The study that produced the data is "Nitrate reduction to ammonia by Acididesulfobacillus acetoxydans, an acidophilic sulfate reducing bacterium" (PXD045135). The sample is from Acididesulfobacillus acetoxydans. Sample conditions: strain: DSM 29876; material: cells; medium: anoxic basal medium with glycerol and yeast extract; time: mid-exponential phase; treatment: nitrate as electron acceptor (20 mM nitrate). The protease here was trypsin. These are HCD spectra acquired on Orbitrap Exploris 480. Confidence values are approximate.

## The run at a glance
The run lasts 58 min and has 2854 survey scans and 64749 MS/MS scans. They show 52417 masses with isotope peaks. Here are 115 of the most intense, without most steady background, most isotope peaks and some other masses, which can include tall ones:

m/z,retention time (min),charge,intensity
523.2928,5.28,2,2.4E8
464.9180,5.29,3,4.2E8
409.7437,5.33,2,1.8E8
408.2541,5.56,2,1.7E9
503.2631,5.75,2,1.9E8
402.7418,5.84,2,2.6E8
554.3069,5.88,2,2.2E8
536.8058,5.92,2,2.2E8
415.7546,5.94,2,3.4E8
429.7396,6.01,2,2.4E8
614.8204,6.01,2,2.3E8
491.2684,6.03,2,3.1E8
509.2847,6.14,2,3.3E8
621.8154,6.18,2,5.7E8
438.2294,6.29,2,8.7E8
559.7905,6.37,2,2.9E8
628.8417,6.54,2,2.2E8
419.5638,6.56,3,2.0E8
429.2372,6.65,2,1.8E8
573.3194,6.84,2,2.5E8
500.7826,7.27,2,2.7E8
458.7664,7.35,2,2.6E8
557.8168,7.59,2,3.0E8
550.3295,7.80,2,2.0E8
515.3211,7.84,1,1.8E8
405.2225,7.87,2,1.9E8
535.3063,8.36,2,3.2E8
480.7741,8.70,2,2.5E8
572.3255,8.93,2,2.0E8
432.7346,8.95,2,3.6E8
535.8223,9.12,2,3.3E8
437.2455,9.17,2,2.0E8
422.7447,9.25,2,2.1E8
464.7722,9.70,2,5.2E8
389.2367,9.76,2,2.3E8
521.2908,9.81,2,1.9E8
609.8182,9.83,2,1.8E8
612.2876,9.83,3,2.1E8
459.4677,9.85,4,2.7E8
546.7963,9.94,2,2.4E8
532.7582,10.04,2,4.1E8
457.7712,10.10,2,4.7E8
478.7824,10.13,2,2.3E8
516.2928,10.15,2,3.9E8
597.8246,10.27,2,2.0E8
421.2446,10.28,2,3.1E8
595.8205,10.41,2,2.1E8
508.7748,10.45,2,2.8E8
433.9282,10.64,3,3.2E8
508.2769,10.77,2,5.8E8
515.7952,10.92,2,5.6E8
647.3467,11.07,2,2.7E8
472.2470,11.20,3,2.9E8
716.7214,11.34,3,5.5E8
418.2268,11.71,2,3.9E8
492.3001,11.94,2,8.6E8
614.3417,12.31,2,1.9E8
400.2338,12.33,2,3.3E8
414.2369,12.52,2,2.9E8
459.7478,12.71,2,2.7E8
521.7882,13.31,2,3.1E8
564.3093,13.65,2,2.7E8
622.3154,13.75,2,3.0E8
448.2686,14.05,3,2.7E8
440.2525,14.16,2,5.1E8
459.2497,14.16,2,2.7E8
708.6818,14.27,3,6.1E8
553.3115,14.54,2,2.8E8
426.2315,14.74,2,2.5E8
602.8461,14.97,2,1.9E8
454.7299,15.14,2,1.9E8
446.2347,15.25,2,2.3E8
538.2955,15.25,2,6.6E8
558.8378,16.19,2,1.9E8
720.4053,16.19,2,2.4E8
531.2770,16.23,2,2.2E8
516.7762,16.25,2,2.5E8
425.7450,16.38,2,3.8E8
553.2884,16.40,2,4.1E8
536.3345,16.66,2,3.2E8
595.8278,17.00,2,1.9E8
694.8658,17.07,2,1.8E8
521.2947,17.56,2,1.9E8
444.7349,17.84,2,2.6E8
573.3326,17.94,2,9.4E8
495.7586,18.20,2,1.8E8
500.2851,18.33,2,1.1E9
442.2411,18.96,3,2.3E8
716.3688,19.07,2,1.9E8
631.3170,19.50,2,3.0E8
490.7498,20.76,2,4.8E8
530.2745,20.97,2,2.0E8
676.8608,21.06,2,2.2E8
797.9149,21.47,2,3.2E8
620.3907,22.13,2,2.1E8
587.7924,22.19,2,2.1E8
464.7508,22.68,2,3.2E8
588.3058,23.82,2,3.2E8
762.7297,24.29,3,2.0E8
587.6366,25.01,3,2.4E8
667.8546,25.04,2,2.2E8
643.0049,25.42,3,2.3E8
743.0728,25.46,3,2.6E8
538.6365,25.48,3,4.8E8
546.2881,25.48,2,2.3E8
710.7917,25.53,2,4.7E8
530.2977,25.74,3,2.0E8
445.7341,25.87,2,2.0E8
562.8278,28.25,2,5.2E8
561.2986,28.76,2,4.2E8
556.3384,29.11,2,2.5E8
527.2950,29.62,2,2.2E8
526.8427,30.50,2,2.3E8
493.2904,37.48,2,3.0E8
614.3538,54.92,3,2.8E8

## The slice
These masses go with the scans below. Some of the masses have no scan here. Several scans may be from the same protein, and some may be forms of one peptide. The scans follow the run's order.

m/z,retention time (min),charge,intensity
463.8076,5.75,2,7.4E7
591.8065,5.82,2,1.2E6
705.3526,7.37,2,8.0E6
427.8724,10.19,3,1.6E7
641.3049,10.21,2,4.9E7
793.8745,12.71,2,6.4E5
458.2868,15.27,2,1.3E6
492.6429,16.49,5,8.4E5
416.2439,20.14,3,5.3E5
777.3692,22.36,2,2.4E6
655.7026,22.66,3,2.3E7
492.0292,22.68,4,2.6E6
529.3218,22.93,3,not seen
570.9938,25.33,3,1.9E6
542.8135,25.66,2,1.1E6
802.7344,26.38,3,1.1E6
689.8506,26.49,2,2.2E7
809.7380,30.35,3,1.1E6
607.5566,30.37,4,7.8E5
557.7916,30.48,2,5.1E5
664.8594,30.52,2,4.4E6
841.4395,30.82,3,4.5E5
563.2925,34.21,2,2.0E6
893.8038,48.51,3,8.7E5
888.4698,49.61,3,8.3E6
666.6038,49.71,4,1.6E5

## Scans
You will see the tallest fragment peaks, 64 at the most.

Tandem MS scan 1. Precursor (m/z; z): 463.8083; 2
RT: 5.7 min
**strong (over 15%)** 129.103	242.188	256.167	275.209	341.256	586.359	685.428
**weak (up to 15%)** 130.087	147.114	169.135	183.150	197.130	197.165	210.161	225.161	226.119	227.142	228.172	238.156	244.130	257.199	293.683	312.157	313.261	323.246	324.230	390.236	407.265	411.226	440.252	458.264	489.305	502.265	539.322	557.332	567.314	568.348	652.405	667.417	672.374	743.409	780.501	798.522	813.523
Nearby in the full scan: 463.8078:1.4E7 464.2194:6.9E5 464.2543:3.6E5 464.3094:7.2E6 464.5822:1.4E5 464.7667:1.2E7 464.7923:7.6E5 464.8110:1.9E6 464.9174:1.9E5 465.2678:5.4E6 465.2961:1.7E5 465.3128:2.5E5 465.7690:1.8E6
Best hit: IKVPVDKK - 99%
Annotation: 147.114 = y1 | 275.209 = y2 | 390.236 = y3 | 489.305 = y4 | 586.359 = y5 | 293.683 = y5++ | 685.428 = y6 | 813.523 = y7 | 407.265 = y7++ | 242.188 = b2 | 341.256 = b3 | 652.405 = b6 | 780.501 = b7 | 129.103 = y1-H2O | 130.087 = y1-NH3 | 257.199 = y2-H2O | 568.348 = y5-H2O | 667.417 = y6-H2O | 225.161 = b2-NH3 | 323.246 = b3-H2O | 324.230 = b3-NH3 | 313.261 = a3 | 169.135 = VP-CO internal | 197.130 = VP internal | 228.172 = KV internal | 244.130 = DK internal | 312.157 = PVD internal | 411.226 = VPVD internal | 440.252 = PVDK internal

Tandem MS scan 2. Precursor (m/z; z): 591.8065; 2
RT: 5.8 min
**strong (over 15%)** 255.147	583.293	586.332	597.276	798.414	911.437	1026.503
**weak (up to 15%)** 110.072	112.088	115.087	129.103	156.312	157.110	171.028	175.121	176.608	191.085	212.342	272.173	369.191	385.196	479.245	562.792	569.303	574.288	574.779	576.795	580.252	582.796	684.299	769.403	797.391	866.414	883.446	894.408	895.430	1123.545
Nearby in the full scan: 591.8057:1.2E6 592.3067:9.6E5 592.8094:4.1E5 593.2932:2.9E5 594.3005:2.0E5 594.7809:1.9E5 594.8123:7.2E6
Best hit: RNNPDSLNPR - 99%
Annotation: 175.121 = y1 | 272.173 = y2 | 586.332 = y5 | 798.414 = y7 | 1026.503 = y9 | 385.196 = b3 | 597.276 = b5 | 797.391 = b7 | 911.437 = b8 | 157.110 = y1-H2O | 255.147 = y2-NH3 | 369.191 = y3-NH3 | 569.303 = y5-NH3 | 895.430 = y8-NH3 | 580.252 = b5-NH3 | 894.408 = b8-NH3 | 769.403 = a7 | 883.446 = a8 | 582.796 = parent-H2O++ | 583.293 = parent-NH3++ | 112.088 = Imm-R-NH3

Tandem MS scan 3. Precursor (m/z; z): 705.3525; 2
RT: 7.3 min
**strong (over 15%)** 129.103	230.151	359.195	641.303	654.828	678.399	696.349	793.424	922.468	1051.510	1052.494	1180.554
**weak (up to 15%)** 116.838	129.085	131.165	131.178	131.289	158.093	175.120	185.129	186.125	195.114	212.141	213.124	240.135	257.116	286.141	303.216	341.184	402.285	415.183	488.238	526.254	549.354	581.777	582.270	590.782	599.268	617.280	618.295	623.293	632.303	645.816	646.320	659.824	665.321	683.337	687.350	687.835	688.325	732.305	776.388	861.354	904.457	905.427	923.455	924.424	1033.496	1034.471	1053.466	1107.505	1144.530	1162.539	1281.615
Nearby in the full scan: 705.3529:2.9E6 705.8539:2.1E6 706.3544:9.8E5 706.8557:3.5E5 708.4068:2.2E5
Best hit: TKEEEDEFVRK - 99%
Annotation: 303.216 = y2 | 402.285 = y3 | 549.354 = y4 | 678.399 = y5 | 793.424 = y6 | 922.468 = y7 | 1051.510 = y8 | 526.254 = y8++ | 1180.554 = y9 | 590.782 = y9++ | 654.828 = y10++ | 230.151 = b2 | 359.195 = b3 | 488.238 = b4 | 617.280 = b5 | 732.305 = b6 | 861.354 = b7 | 632.303 = b10++ | 129.103 = y1-H2O | 904.457 = y7-H2O | 1033.496 = y8-H2O | 1162.539 = y9-H2O | 581.777 = y9-H2O++ | 582.270 = y9-NH3++ | 646.320 = y10-NH3++ | 212.141 = b2-H2O | 213.124 = b2-NH3 | 341.184 = b3-H2O | 599.268 = b5-H2O | 623.293 = b10-H2O++ | 696.349 = parent-H2O++

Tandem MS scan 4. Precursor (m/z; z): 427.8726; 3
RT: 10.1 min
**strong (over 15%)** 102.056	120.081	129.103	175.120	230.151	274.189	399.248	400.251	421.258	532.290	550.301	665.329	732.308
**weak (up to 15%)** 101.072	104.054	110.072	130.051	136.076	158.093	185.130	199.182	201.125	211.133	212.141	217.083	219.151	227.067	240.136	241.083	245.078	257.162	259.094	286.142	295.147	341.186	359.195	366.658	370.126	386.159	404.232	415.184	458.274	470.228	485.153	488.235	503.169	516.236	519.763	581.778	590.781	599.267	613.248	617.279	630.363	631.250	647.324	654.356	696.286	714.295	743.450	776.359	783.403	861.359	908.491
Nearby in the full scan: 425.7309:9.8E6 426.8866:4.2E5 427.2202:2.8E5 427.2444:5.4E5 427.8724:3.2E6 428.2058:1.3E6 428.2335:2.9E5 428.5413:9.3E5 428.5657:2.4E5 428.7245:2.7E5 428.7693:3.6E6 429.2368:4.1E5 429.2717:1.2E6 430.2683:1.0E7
Relative to scan 3, this peptide measures about 128.09 Da lighter. Shared peaks include scan 3's b2, b3, b4, b5, b6 and b7. Moved by the same mass: scan 3's y2 to 175.120 (y1 here), y3 to 274.189 (y2 here), y4 to 421.258 (y3 here), y5 to 550.301 (y4 here), y6 to 665.329 (y5 here).
Best hit: TKEEEDEFVR - 99%
Annotation: 175.120 = y1 | 274.189 = y2 | 421.258 = y3 | 211.133 = y3++ | 550.301 = y4 | 665.329 = y5 | 590.781 = y9++ | 230.151 = b2 | 359.195 = b3 | 488.235 = b4 | 617.279 = b5 | 732.308 = b6 | 366.658 = b6++ | 861.359 = b7 | 158.093 = y1-NH3 | 257.162 = y2-NH3 | 404.232 = y3-NH3 | 532.290 = y4-H2O | 647.324 = y5-H2O | 776.359 = y6-H2O | 581.778 = y9-H2O++ | 212.141 = b2-H2O | 341.186 = b3-H2O | 470.228 = b4-H2O | 599.267 = b5-H2O | 714.295 = b6-H2O | 217.083 = ED-CO internal | 227.067 = ED-H2O internal | 241.083 = EE-H2O internal | 245.078 = ED internal | 259.094 = EE internal | 516.236 = KEEE internal | 102.056 = Imm-E | 120.081 = Imm-F

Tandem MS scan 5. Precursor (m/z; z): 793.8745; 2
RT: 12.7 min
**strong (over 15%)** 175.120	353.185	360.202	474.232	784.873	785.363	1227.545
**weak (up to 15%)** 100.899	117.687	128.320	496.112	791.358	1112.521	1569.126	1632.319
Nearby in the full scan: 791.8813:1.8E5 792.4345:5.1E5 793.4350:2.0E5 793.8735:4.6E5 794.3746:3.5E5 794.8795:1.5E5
Best hit: [Gln->pyro-Glu]-QQLATDRGMQDANR - 90%
Annotation: 175.120 = y1 | 360.202 = y3 | 791.358 = y7 | 474.232 = y8++ | 353.185 = b3 | 1112.521 = b10 | 1227.545 = b11 | 784.873 = parent-H2O++ | 785.363 = parent-NH3++

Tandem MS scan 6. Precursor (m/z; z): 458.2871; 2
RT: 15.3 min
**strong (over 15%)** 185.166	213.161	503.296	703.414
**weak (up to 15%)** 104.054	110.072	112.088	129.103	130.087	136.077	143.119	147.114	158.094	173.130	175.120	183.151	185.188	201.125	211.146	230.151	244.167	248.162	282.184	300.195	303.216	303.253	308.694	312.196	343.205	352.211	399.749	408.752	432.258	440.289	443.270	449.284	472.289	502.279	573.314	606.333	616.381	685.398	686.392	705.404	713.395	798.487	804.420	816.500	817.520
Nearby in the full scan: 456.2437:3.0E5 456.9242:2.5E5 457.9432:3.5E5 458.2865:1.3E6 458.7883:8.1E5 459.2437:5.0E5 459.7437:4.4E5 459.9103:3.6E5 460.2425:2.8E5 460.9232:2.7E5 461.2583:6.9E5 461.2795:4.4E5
Best hit: VLSLAEKR - 99%
Annotation: 175.120 = y1 | 303.216 = y2 | 432.258 = y3 | 503.296 = y4 | 616.381 = y5 | 308.694 = y5++ | 703.414 = y6 | 352.211 = y6++ | 816.500 = y7 | 408.752 = y7++ | 213.161 = b2 | 300.195 = b3 | 158.094 = y1-NH3 | 685.398 = y6-H2O | 686.392 = y6-NH3 | 343.205 = y6-H2O++ | 798.487 = y7-H2O | 399.749 = y7-H2O++ | 282.184 = b3-H2O | 185.166 = a2 | 449.284 = parent-H2O++ | 173.130 = LS-CO internal | 201.125 = LS internal | 112.088 = Imm-R-NH3

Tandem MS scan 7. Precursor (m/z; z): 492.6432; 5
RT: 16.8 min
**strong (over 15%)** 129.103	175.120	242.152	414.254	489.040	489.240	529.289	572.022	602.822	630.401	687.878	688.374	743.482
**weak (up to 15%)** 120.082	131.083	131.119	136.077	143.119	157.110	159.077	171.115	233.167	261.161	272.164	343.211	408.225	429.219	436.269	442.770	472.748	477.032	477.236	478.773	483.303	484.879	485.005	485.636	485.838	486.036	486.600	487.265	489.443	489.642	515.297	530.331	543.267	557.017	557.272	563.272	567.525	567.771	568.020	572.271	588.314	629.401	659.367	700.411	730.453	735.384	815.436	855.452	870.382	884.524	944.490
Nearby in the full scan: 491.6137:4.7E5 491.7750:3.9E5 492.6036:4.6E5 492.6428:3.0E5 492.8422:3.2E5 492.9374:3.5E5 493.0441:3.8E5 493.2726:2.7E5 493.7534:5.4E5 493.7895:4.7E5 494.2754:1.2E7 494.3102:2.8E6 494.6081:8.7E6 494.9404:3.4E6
Best hit: unknown

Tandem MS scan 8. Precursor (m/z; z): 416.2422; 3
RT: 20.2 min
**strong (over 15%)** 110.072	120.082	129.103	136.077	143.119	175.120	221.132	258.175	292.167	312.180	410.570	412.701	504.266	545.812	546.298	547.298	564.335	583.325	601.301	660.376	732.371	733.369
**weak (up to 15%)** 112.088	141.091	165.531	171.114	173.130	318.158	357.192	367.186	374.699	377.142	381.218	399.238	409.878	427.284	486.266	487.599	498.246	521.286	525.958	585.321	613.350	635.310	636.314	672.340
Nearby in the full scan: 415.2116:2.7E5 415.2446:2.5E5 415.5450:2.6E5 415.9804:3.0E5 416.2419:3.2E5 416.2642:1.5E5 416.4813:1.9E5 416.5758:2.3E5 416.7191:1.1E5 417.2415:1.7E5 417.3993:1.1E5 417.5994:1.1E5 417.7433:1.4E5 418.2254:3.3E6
Best hit: RAEFLDALRR - 98%
Annotation: 175.120 = y1 | 258.175 = y4++ | 545.812 = y9++ | 357.192 = b3 | 504.266 = b4 | 732.371 = b6 | 427.284 = y3-NH3 | 613.350 = y5-NH3 | 410.570 = parent-NH3+++ | 112.088 = Imm-R-NH3 | 120.082 = Imm-F
Looks chimeric with: SLREDALKLHADHR (4+, m/z 415.98): 312.180 = y2 | 498.246 = y4 | 601.301 = b5 | 635.310 = y5 | 672.340 = b6

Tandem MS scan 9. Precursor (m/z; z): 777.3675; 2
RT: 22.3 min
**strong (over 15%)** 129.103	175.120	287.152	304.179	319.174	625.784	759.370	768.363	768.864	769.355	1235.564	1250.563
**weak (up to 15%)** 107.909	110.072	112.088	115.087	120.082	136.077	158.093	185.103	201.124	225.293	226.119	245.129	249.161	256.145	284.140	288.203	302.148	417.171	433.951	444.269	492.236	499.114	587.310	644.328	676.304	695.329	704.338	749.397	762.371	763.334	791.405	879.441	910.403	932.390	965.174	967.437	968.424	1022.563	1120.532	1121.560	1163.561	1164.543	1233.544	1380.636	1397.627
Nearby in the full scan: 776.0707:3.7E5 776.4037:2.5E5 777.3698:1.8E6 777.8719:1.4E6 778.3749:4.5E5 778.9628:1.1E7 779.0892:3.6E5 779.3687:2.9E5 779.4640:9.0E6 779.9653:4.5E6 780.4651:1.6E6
Best hit: FRPWGFSGGQDGSR - 99%
Annotation: 175.120 = y1 | 319.174 = y3 | 676.304 = y7 | 763.334 = y8 | 910.403 = y9 | 967.437 = y10 | 1250.563 = y12 | 625.784 = y12++ | 304.179 = b2 | 587.310 = b4 | 644.328 = b5 | 791.405 = b6 | 1120.532 = b10 | 1235.564 = b11 | 158.093 = y1-NH3 | 245.129 = y2-NH3 | 302.148 = y3-NH3 | 417.171 = y4-NH3 | 1233.544 = y12-NH3 | 695.329 = y13-NH3++ | 287.152 = b2-NH3 | 768.363 = parent-H2O++ | 768.864 = parent-NH3++ | 256.145 = PW-CO internal | 284.140 = PW internal | 112.088 = Imm-R-NH3 | 120.082 = Imm-F

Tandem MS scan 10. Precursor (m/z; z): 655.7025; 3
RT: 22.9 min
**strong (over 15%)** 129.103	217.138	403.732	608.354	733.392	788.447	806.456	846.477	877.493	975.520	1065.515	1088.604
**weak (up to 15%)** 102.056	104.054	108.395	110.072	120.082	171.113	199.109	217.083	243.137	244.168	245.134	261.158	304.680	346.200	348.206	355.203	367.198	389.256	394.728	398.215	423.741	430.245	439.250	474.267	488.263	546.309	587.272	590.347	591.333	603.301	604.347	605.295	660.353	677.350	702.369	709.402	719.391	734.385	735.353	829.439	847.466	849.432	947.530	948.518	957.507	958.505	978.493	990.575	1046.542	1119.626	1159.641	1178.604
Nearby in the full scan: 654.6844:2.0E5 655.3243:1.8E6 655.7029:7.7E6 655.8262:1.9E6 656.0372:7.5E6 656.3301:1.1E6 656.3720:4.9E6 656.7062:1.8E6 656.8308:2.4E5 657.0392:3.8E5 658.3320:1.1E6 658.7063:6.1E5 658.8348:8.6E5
Best hit: KIFSQELEIAPTPLHNK - 99%
Annotation: 261.158 = y2 | 398.215 = y3 | 608.354 = y5 | 304.680 = y5++ | 709.402 = y6 | 355.203 = y6++ | 806.456 = y7 | 403.732 = y7++ | 877.493 = y8 | 439.250 = y8++ | 990.575 = y9 | 1119.626 = y10 | 389.256 = b3 | 604.347 = b5 | 733.392 = b6 | 367.198 = b6++ | 846.477 = b7 | 423.741 = b7++ | 975.520 = b8 | 488.263 = b8++ | 1088.604 = b9 | 1159.641 = b10 | 129.103 = y1-H2O | 591.333 = y5-NH3 | 346.200 = y6-H2O++ | 788.447 = y7-H2O | 394.728 = y7-H2O++ | 430.245 = y8-H2O++ | 957.507 = b8-H2O | 719.391 = b13-NH3++ | 947.530 = a8 | 171.113 = PT-CO internal | 199.109 = PT internal | 243.137 = EL internal | 348.206 = PLH internal | 546.309 = PTPLH internal | 660.353 = PTPLHN internal | 102.056 = Imm-E | 110.072 = Imm-H | 120.082 = Imm-F | 958.505 = b8-H2O M+1
Looks chimeric with: MISEFVTEEPK (2+, m/z 655.32): 244.168 = y2 | 245.134 = b2 | 603.301 = y5 | 702.369 = y6 | 1065.515 = y9 | 1178.604 = y10

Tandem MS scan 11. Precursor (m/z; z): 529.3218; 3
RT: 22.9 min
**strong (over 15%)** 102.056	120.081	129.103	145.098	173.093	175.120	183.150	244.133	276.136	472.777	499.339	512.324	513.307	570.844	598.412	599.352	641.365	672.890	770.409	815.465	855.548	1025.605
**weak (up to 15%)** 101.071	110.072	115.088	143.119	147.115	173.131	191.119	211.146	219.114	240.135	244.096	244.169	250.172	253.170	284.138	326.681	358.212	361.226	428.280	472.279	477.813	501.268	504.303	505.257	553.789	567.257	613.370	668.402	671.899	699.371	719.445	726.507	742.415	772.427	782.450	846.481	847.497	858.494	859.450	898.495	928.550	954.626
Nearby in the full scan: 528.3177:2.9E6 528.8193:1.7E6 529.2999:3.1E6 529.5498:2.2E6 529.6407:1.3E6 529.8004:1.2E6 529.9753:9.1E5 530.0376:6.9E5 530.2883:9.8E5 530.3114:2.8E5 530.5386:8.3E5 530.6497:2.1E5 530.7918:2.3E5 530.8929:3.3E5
Best hit: unknown

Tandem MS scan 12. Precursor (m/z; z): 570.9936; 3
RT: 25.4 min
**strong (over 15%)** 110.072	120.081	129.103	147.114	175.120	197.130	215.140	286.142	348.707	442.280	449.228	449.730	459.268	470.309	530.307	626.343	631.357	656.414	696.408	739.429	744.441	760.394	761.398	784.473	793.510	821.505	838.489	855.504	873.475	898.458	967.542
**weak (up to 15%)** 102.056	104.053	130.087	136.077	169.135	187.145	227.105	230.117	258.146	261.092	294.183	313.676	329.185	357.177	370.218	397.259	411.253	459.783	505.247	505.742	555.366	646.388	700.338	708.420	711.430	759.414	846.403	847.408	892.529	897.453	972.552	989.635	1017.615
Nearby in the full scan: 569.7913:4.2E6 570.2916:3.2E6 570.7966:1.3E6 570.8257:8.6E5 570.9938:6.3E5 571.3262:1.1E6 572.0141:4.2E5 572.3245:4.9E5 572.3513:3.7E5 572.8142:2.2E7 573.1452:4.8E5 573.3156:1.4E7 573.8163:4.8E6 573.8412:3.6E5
Best hit: GRVNQALVELTAANVR - 99%
Annotation: 175.120 = y1 | 459.268 = y4 | 530.307 = y5 | 631.357 = y6 | 744.441 = y7 | 873.475 = y8 | 972.552 = y9 | 626.343 = b6 | 313.676 = b6++ | 739.429 = b7 | 370.218 = b7++ | 838.489 = b8 | 967.542 = b9 | 711.430 = a7 | 102.056 = Imm-E

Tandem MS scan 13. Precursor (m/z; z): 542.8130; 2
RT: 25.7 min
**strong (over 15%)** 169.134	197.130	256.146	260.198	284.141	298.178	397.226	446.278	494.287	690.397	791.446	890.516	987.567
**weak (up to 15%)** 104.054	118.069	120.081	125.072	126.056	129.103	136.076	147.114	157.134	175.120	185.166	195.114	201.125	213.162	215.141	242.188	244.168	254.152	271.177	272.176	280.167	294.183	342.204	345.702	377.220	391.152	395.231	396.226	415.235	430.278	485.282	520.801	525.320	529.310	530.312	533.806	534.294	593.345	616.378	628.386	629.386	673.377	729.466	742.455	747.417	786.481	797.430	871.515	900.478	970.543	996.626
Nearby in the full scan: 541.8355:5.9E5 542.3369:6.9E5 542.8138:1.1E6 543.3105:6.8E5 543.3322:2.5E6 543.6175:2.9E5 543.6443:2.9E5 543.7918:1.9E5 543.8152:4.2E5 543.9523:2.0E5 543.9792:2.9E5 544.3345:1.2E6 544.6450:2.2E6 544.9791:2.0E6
Best hit: unidentified

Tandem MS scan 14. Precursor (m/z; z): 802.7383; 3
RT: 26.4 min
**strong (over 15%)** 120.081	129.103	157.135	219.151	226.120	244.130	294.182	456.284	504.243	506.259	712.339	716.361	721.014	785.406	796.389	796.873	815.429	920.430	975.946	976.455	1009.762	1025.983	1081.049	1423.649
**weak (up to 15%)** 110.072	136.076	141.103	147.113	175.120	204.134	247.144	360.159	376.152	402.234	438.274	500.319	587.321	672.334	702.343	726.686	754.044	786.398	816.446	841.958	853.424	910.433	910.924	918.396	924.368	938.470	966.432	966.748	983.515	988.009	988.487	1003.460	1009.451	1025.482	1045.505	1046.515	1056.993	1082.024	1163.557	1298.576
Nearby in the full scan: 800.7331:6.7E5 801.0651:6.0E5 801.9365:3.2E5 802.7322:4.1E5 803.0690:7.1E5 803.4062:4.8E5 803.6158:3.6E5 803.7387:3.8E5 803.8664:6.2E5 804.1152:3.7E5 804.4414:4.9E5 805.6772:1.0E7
Best hit: LDKVMDLPAPYDKPGMEPDFK - 99%
Annotation: 147.113 = y1 | 294.182 = y2 | 506.259 = y4 | 920.430 = y8 | 1163.557 = y10 | 1423.649 = y12 | 712.339 = y12++ | 796.389 = y14++ | 910.433 = y16++ | 975.946 = y17++ | 1025.482 = y18++ | 726.686 = y19+++ | 456.284 = b4 | 587.321 = b5 | 702.343 = b6 | 815.429 = b7 | 983.515 = b9 | 1056.993 = b19++ | 129.103 = y1-H2O | 438.274 = b4-H2O | 360.159 = MDL internal | 376.152 = PYD internal | 504.243 = PYDK internal | 672.334 = PAPYDK internal | 120.081 = Imm-F | 136.076 = Imm-Y | 976.455 = y17++ M+1 | 1025.983 = y18++ M+1

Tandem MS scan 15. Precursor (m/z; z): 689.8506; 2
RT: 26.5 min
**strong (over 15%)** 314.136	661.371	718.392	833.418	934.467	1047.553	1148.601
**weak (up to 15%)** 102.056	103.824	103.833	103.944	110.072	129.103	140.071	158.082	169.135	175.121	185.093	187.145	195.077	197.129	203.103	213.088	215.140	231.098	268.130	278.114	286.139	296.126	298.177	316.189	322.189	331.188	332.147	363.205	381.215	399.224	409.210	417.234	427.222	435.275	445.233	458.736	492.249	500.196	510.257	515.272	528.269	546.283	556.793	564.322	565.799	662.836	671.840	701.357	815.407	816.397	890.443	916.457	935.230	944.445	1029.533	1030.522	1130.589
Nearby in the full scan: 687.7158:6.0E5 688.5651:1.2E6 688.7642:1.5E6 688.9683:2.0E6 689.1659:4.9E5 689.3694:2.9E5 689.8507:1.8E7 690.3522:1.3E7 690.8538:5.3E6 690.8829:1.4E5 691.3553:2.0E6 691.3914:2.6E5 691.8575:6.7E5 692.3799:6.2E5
Best hit: ETTLTDGPEIFR - 99%
Annotation: 175.121 = y1 | 322.189 = y2 | 435.275 = y3 | 564.322 = y4 | 661.371 = y5 | 718.392 = y6 | 833.418 = y7 | 934.467 = y8 | 1047.553 = y9 | 1148.601 = y10 | 231.098 = b2 | 332.147 = b3 | 445.233 = b4 | 546.283 = b5 | 815.407 = y7-H2O | 816.397 = y7-NH3 | 916.457 = y8-H2O | 458.736 = y8-H2O++ | 1029.533 = y9-H2O | 1030.522 = y9-NH3 | 515.272 = y9-H2O++ | 1130.589 = y10-H2O | 565.799 = y10-H2O++ | 213.088 = b2-H2O | 314.136 = b3-H2O | 427.222 = b4-H2O | 528.269 = b5-H2O | 102.056 = a1 | 203.103 = a2 | 417.234 = a4 | 187.145 = TL-CO internal | 197.129 = TL-H2O internal | 215.140 = TL internal | 298.177 = TTL-H2O internal | 316.189 = TTL internal

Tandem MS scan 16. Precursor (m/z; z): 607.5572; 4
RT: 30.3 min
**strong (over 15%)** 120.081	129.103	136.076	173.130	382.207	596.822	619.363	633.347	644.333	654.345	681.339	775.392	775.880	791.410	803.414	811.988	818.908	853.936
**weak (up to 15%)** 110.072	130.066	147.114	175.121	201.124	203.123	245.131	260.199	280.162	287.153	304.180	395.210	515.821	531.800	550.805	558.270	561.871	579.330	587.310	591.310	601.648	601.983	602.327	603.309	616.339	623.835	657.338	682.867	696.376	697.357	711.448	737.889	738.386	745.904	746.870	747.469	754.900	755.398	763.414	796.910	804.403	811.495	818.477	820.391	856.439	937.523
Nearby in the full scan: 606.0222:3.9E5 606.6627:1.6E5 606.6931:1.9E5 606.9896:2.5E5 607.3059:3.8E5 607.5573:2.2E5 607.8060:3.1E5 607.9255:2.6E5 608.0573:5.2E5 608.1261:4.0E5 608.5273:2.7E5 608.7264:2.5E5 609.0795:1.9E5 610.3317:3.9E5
Compared with scan 9, the neutral mass is about 873.48 Da heavier. Recurring here: that scan's b2, b4, b5 and b6.
Best hit: FRPWGFSGGQDGSRNEFEILK - 99%
Annotation: 147.114 = y1 | 260.199 = y2 | 596.822 = y10++ | 654.345 = y11++ | 746.870 = y13++ | 775.392 = y14++ | 818.908 = y15++ | 304.180 = b2 | 201.124 = b3++ | 587.310 = b4 | 644.333 = b5 | 791.410 = b6 | 129.103 = y1-H2O | 287.153 = b2-NH3 | 616.339 = a5 | 763.414 = a6 | 603.309 = parent-NH3++++ | 120.081 = Imm-F

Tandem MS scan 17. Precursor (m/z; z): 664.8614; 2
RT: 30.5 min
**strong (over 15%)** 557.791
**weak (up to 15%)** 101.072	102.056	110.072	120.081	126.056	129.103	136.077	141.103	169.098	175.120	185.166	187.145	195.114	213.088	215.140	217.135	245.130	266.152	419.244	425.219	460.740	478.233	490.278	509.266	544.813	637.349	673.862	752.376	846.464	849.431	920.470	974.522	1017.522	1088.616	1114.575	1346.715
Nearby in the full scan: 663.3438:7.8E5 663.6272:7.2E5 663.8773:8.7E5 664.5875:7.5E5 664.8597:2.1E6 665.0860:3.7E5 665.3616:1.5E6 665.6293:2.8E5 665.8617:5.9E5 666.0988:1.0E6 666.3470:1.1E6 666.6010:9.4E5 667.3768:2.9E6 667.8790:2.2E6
Best hit: TLPPAPDFAPFR - 99%
Annotation: 175.120 = y1 | 419.244 = y3 | 490.278 = y4 | 637.349 = y5 | 752.376 = y6 | 849.431 = y7 | 425.219 = y7++ | 920.470 = y8 | 460.740 = y8++ | 1017.522 = y9 | 509.266 = y9++ | 1114.575 = y10 | 557.791 = y10++ | 215.140 = b2 | 187.145 = a2 | 141.103 = PA-CO internal | 169.098 = PA internal | 195.114 = PP internal | 213.088 = PD internal | 217.135 = PF-CO internal | 245.130 = PF internal | 266.152 = PPA internal | 478.233 = PPAPD internal | 120.081 = Imm-F

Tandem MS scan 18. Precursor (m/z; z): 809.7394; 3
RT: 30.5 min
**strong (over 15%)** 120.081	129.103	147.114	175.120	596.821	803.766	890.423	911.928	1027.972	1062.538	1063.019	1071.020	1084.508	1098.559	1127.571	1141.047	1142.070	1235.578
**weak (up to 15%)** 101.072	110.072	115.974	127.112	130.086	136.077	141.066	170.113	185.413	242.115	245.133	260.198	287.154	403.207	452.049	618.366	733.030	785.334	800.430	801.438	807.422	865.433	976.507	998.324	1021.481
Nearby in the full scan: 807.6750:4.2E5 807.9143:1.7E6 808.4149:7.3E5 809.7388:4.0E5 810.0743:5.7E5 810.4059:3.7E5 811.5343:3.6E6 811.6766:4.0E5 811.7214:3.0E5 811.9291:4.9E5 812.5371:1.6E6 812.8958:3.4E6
The same neutral mass as scan 16, at another charge and at about the same time. Shared peaks include that scan's y1, y2 and y10++.
Best hit: FRPWGFSGGQDGSRNEFEILK - 60% or another sequence or form - 40%
Annotation: 147.114 = y1 | 260.198 = y2 | 596.821 = y10++ | 1235.578 = b11 | 1027.972 = b18++ | 1084.508 = b19++ | 1141.047 = b20++ | 129.103 = y1-H2O | 130.086 = y1-NH3 | 287.154 = b2-NH3 | 101.072 = Imm-Q | 120.081 = Imm-F

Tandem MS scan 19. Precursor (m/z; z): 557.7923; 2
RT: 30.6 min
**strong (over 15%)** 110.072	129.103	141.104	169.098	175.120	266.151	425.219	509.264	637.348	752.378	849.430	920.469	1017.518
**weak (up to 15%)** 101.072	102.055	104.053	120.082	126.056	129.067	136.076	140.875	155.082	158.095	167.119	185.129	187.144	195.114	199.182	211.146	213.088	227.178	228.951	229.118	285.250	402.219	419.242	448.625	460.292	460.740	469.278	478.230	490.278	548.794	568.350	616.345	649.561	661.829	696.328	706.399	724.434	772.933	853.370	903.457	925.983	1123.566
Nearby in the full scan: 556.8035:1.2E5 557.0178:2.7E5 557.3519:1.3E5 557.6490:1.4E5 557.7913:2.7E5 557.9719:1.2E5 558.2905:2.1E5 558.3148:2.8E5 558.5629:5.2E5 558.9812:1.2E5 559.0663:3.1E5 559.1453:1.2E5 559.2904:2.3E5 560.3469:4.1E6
Against scan 17, this peptide measures about 214.14 Da lighter. The peaks in common include that scan's y5, y6, y7, y7++, y8, y8++, y9 and y9++.
Best hit: PPAPDFAPFR - 99%
Annotation: 175.120 = y1 | 419.242 = y3 | 490.278 = y4 | 637.348 = y5 | 752.378 = y6 | 849.430 = y7 | 425.219 = y7++ | 920.469 = y8 | 460.740 = y8++ | 1017.518 = y9 | 509.264 = y9++ | 195.114 = b2 | 266.151 = b3 | 478.230 = b5 | 158.095 = y1-NH3 | 402.219 = y3-NH3 | 167.119 = a2 | 141.104 = PA-CO internal | 169.098 = PA internal | 213.088 = PD internal | 120.082 = Imm-F

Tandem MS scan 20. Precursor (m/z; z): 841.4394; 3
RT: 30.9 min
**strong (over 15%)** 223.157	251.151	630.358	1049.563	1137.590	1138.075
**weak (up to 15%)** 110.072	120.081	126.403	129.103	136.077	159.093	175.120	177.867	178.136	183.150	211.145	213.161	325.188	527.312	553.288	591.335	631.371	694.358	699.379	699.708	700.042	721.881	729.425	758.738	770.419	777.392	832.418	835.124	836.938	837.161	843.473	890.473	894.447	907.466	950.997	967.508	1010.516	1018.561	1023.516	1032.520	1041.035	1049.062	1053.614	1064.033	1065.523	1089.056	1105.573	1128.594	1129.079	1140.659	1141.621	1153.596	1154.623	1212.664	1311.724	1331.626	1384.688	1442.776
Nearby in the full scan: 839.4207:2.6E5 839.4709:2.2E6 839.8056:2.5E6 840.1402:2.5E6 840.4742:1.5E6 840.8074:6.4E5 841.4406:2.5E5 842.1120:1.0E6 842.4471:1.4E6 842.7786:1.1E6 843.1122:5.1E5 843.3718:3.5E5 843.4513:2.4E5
Best hit: KLMQGTYGWQSTSPLNVPGLTSR selected as M+1 - 90%
Annotation: 175.120 = y1 | 630.358 = y6 | 729.425 = y7 | 843.473 = y8 | 1053.614 = y10 | 527.312 = y10++ | 1140.659 = y11 | 251.151 = b4++ | 1065.523 = b9 | 1023.516 = b19++ | 1311.724 = y13-NH3 | 136.077 = Imm-Y | 159.093 = Imm-W

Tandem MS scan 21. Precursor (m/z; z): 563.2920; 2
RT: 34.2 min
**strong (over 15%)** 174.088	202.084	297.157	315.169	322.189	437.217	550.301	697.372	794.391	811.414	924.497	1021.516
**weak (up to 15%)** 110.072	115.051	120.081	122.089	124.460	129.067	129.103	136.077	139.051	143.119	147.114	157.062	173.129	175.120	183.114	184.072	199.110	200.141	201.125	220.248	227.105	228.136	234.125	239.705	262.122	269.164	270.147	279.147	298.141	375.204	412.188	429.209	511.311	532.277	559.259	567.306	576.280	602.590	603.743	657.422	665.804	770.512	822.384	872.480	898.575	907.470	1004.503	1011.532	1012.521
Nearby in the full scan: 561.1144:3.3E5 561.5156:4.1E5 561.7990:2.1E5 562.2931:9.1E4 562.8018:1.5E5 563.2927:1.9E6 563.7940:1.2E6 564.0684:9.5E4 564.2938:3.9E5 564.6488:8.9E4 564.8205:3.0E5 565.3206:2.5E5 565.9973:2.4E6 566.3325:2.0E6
Best hit: NSLNFLDFR - 99%
Annotation: 175.120 = y1 | 322.189 = y2 | 437.217 = y3 | 550.301 = y4 | 697.372 = y5 | 811.414 = y6 | 924.497 = y7 | 1011.532 = y8 | 202.084 = b2 | 315.169 = b3 | 429.209 = b4 | 576.280 = b5 | 794.391 = y6-NH3 | 907.470 = y7-NH3 | 184.072 = b2-H2O | 297.157 = b3-H2O | 298.141 = b3-NH3 | 412.188 = b4-NH3 | 559.259 = b5-NH3 | 174.088 = a2 | 173.129 = SL-CO internal | 183.114 = SL-H2O internal | 200.141 = LN-CO internal | 201.125 = SL internal | 228.136 = LN internal | 234.125 = NF-CO internal | 262.122 = NF internal | 375.204 = LNF internal | 120.081 = Imm-F

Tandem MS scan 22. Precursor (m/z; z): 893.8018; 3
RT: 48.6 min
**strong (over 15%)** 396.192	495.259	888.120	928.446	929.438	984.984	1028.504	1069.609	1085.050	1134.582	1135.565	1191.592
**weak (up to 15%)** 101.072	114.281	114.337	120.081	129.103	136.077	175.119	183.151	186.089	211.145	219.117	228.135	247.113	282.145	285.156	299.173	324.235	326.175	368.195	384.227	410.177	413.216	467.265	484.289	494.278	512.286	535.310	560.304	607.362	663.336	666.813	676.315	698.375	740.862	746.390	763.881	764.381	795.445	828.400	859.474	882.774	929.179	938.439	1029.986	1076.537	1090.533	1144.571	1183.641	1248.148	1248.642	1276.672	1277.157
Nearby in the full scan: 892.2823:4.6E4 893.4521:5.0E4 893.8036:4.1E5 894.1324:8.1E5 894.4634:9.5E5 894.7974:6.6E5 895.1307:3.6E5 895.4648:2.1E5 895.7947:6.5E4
Best hit: M[Oxidation]VYGEDKVPVESFLPILWDAVQK - 90%
Annotation: 560.304 = y5 | 746.390 = y6 | 859.474 = y7 | 1069.609 = y9 | 535.310 = y9++ | 247.113 = b2 | 410.177 = b3 | 938.439 = b8 | 129.103 = y1-H2O | 666.813 = b12-H2O++ | 1144.571 = b20-H2O++ | 219.117 = a2 | 888.120 = parent-NH3+++ | 299.173 = AVQ internal | 326.175 = PVE internal | 101.072 = Imm-Q | 120.081 = Imm-F | 136.077 = Imm-Y

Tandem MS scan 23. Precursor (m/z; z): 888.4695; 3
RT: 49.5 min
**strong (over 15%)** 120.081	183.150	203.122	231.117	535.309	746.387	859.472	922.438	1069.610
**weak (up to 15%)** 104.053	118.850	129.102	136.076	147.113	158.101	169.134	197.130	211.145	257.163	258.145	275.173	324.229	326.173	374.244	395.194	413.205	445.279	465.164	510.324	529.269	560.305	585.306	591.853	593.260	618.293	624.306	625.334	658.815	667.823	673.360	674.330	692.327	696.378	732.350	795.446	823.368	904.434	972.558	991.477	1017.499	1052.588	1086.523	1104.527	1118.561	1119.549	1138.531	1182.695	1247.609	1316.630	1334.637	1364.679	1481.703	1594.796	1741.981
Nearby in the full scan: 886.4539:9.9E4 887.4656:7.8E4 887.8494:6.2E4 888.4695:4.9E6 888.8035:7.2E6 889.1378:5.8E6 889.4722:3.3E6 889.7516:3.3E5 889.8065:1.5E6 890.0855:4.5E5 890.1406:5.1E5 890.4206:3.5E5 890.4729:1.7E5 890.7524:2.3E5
Against scan 22, this peptide measures about 16.00 Da lighter. Shared peaks include scan 22's y5, y6, y7, y9 and y9++. Moved by the same mass: that scan's b2 to 231.117, b8 to 922.438.
Best hit: MVYGEDKVPVESFLPILWDAVQK - 99%
Annotation: 147.113 = y1 | 275.173 = y2 | 374.244 = y3 | 445.279 = y4 | 560.305 = y5 | 746.387 = y6 | 859.472 = y7 | 972.558 = y8 | 1069.610 = y9 | 535.309 = y9++ | 1182.695 = y10 | 591.853 = y10++ | 231.117 = b2 | 823.368 = b7 | 922.438 = b8 | 1118.561 = b10 | 1247.609 = b11 | 624.306 = b11++ | 1334.637 = b12 | 667.823 = b12++ | 1481.703 = b13 | 1594.796 = b14 | 129.102 = y1-H2O | 257.163 = y2-H2O | 258.145 = y2-NH3 | 1052.588 = y9-NH3 | 904.434 = b8-H2O | 1316.630 = b12-H2O | 658.815 = b12-H2O++ | 732.350 = b13-H2O++ | 203.122 = a2 | 169.134 = VP-CO internal | 183.150 = LP-CO internal | 197.130 = VP internal | 211.145 = LP internal | 324.229 = LPI internal | 326.173 = PVE internal | 413.205 = PVES internal | 465.164 = YGED internal | 625.334 = PILWD internal | 673.360 = PVESFL internal | 696.378 = PILWDA internal | 104.053 = Imm-M | 120.081 = Imm-F | 136.076 = Imm-Y

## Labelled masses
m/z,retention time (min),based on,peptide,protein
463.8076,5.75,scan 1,IKVPVDKK,"4Fe-4S ferredoxin-type, iron-sulphur binding domain protein (A0A8S0XC87)"
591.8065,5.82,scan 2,RNNPDSLNPR,ilvE
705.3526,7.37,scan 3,TKEEEDEFVRK,"4Fe-4S ferredoxin-type, iron-sulphur binding domain protein (A0A8S0XC87)"
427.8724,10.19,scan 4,TKEEEDEFVR,"4Fe-4S ferredoxin-type, iron-sulphur binding domain protein (A0A8S0XC87)"
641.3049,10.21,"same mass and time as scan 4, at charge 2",TKEEEDEFVR,"4Fe-4S ferredoxin-type, iron-sulphur binding domain protein (A0A8S0XC87)"
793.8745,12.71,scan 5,[Gln->pyro-Glu]-QQLATDRGMQDANR,Hydantoin utilization protein B (A0A8S0W7J1)
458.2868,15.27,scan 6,VLSLAEKR,ilvE
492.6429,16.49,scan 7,not assigned,-
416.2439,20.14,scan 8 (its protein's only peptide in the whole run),RAEFLDALRR,Aldehyde dehydrogenase family (A0A8S0VWW3) (rests on one peptide)
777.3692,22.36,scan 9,FRPWGFSGGQDGSR,Hydantoin utilization protein B (A0A8S0W7J1)
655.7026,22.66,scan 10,KIFSQELEIAPTPLHNK,"4Fe-4S ferredoxin-type, iron-sulphur binding domain protein (A0A8S0XC87)"
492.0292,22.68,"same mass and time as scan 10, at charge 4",KIFSQELEIAPTPLHNK,"4Fe-4S ferredoxin-type, iron-sulphur binding domain protein (A0A8S0XC87)"
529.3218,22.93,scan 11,not assigned,-
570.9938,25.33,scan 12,GRVNQALVELTAANVR,Hydantoin utilization protein B (A0A8S0W7J1)
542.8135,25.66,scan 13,not assigned,-
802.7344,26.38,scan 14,LDKVMDLPAPYDKPGMEPDFK,"4Fe-4S ferredoxin-type, iron-sulphur binding domain protein (A0A8S0XC87)"
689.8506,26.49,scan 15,ETTLTDGPEIFR,ilvE
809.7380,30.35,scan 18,FRPWGFSGGQDGSRNEFEILK (uncertain),"Hydantoin utilization protein B (A0A8S0W7J1), if the peptide is right"
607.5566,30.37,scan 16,FRPWGFSGGQDGSRNEFEILK,Hydantoin utilization protein B (A0A8S0W7J1)
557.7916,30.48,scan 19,PPAPDFAPFR,Cell wall-active antibiotics response 4TMS YvqF (A0A8S0XC60)
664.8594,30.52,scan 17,TLPPAPDFAPFR,Cell wall-active antibiotics response 4TMS YvqF (A0A8S0XC60)
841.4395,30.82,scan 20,KLMQGTYGWQSTSPLNVPGLTSR selected as M+1,Cell wall-active antibiotics response 4TMS YvqF (A0A8S0XC60)
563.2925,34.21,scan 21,NSLNFLDFR,"4Fe-4S ferredoxin-type, iron-sulphur binding domain protein (A0A8S0XC87)"
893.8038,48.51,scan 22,M[Oxidation]VYGEDKVPVESFLPILWDAVQK,"4Fe-4S ferredoxin-type, iron-sulphur binding domain protein (A0A8S0XC87)"
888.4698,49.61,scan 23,MVYGEDKVPVESFLPILWDAVQK,"4Fe-4S ferredoxin-type, iron-sulphur binding domain protein (A0A8S0XC87)"
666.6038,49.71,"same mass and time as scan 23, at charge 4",MVYGEDKVPVESFLPILWDAVQK,"4Fe-4S ferredoxin-type, iron-sulphur binding domain protein (A0A8S0XC87)"

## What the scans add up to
- Scans 1, 3, 4, 10, 14, 21, 22 and 23: 7 peptides of 4Fe-4S ferredoxin-type, iron-sulphur binding domain protein (DEACI_2849, A0A8S0XC87). These scans cover residues 22-42, 70-80, 203-219, 257-264, 359-381 and 447-455 of its 535 residues.
- Scans 2, 6 and 15: 3 peptides of Branched-chain-amino-acid aminotransferase (ilvE, A0A8S0WG78). These scans cover residues 140-149, 216-223 and 281-292 of its 292 residues.
- Scans 5, 9, 12 and 16: 4 peptides of Hydantoin utilization protein B (DEACI_1482, A0A8S0W7J1). These scans cover residues 166-181, 477-497 and 578-591 of its 591 residues. Scan 18 may belong here too.
- Scans 17, 19 and 20: 3 peptides of Cell wall-active antibiotics response 4TMS YvqF (DEACI_2566, A0A8S0XC60). These scans cover residues 81-92 and 138-160 of its 327 residues.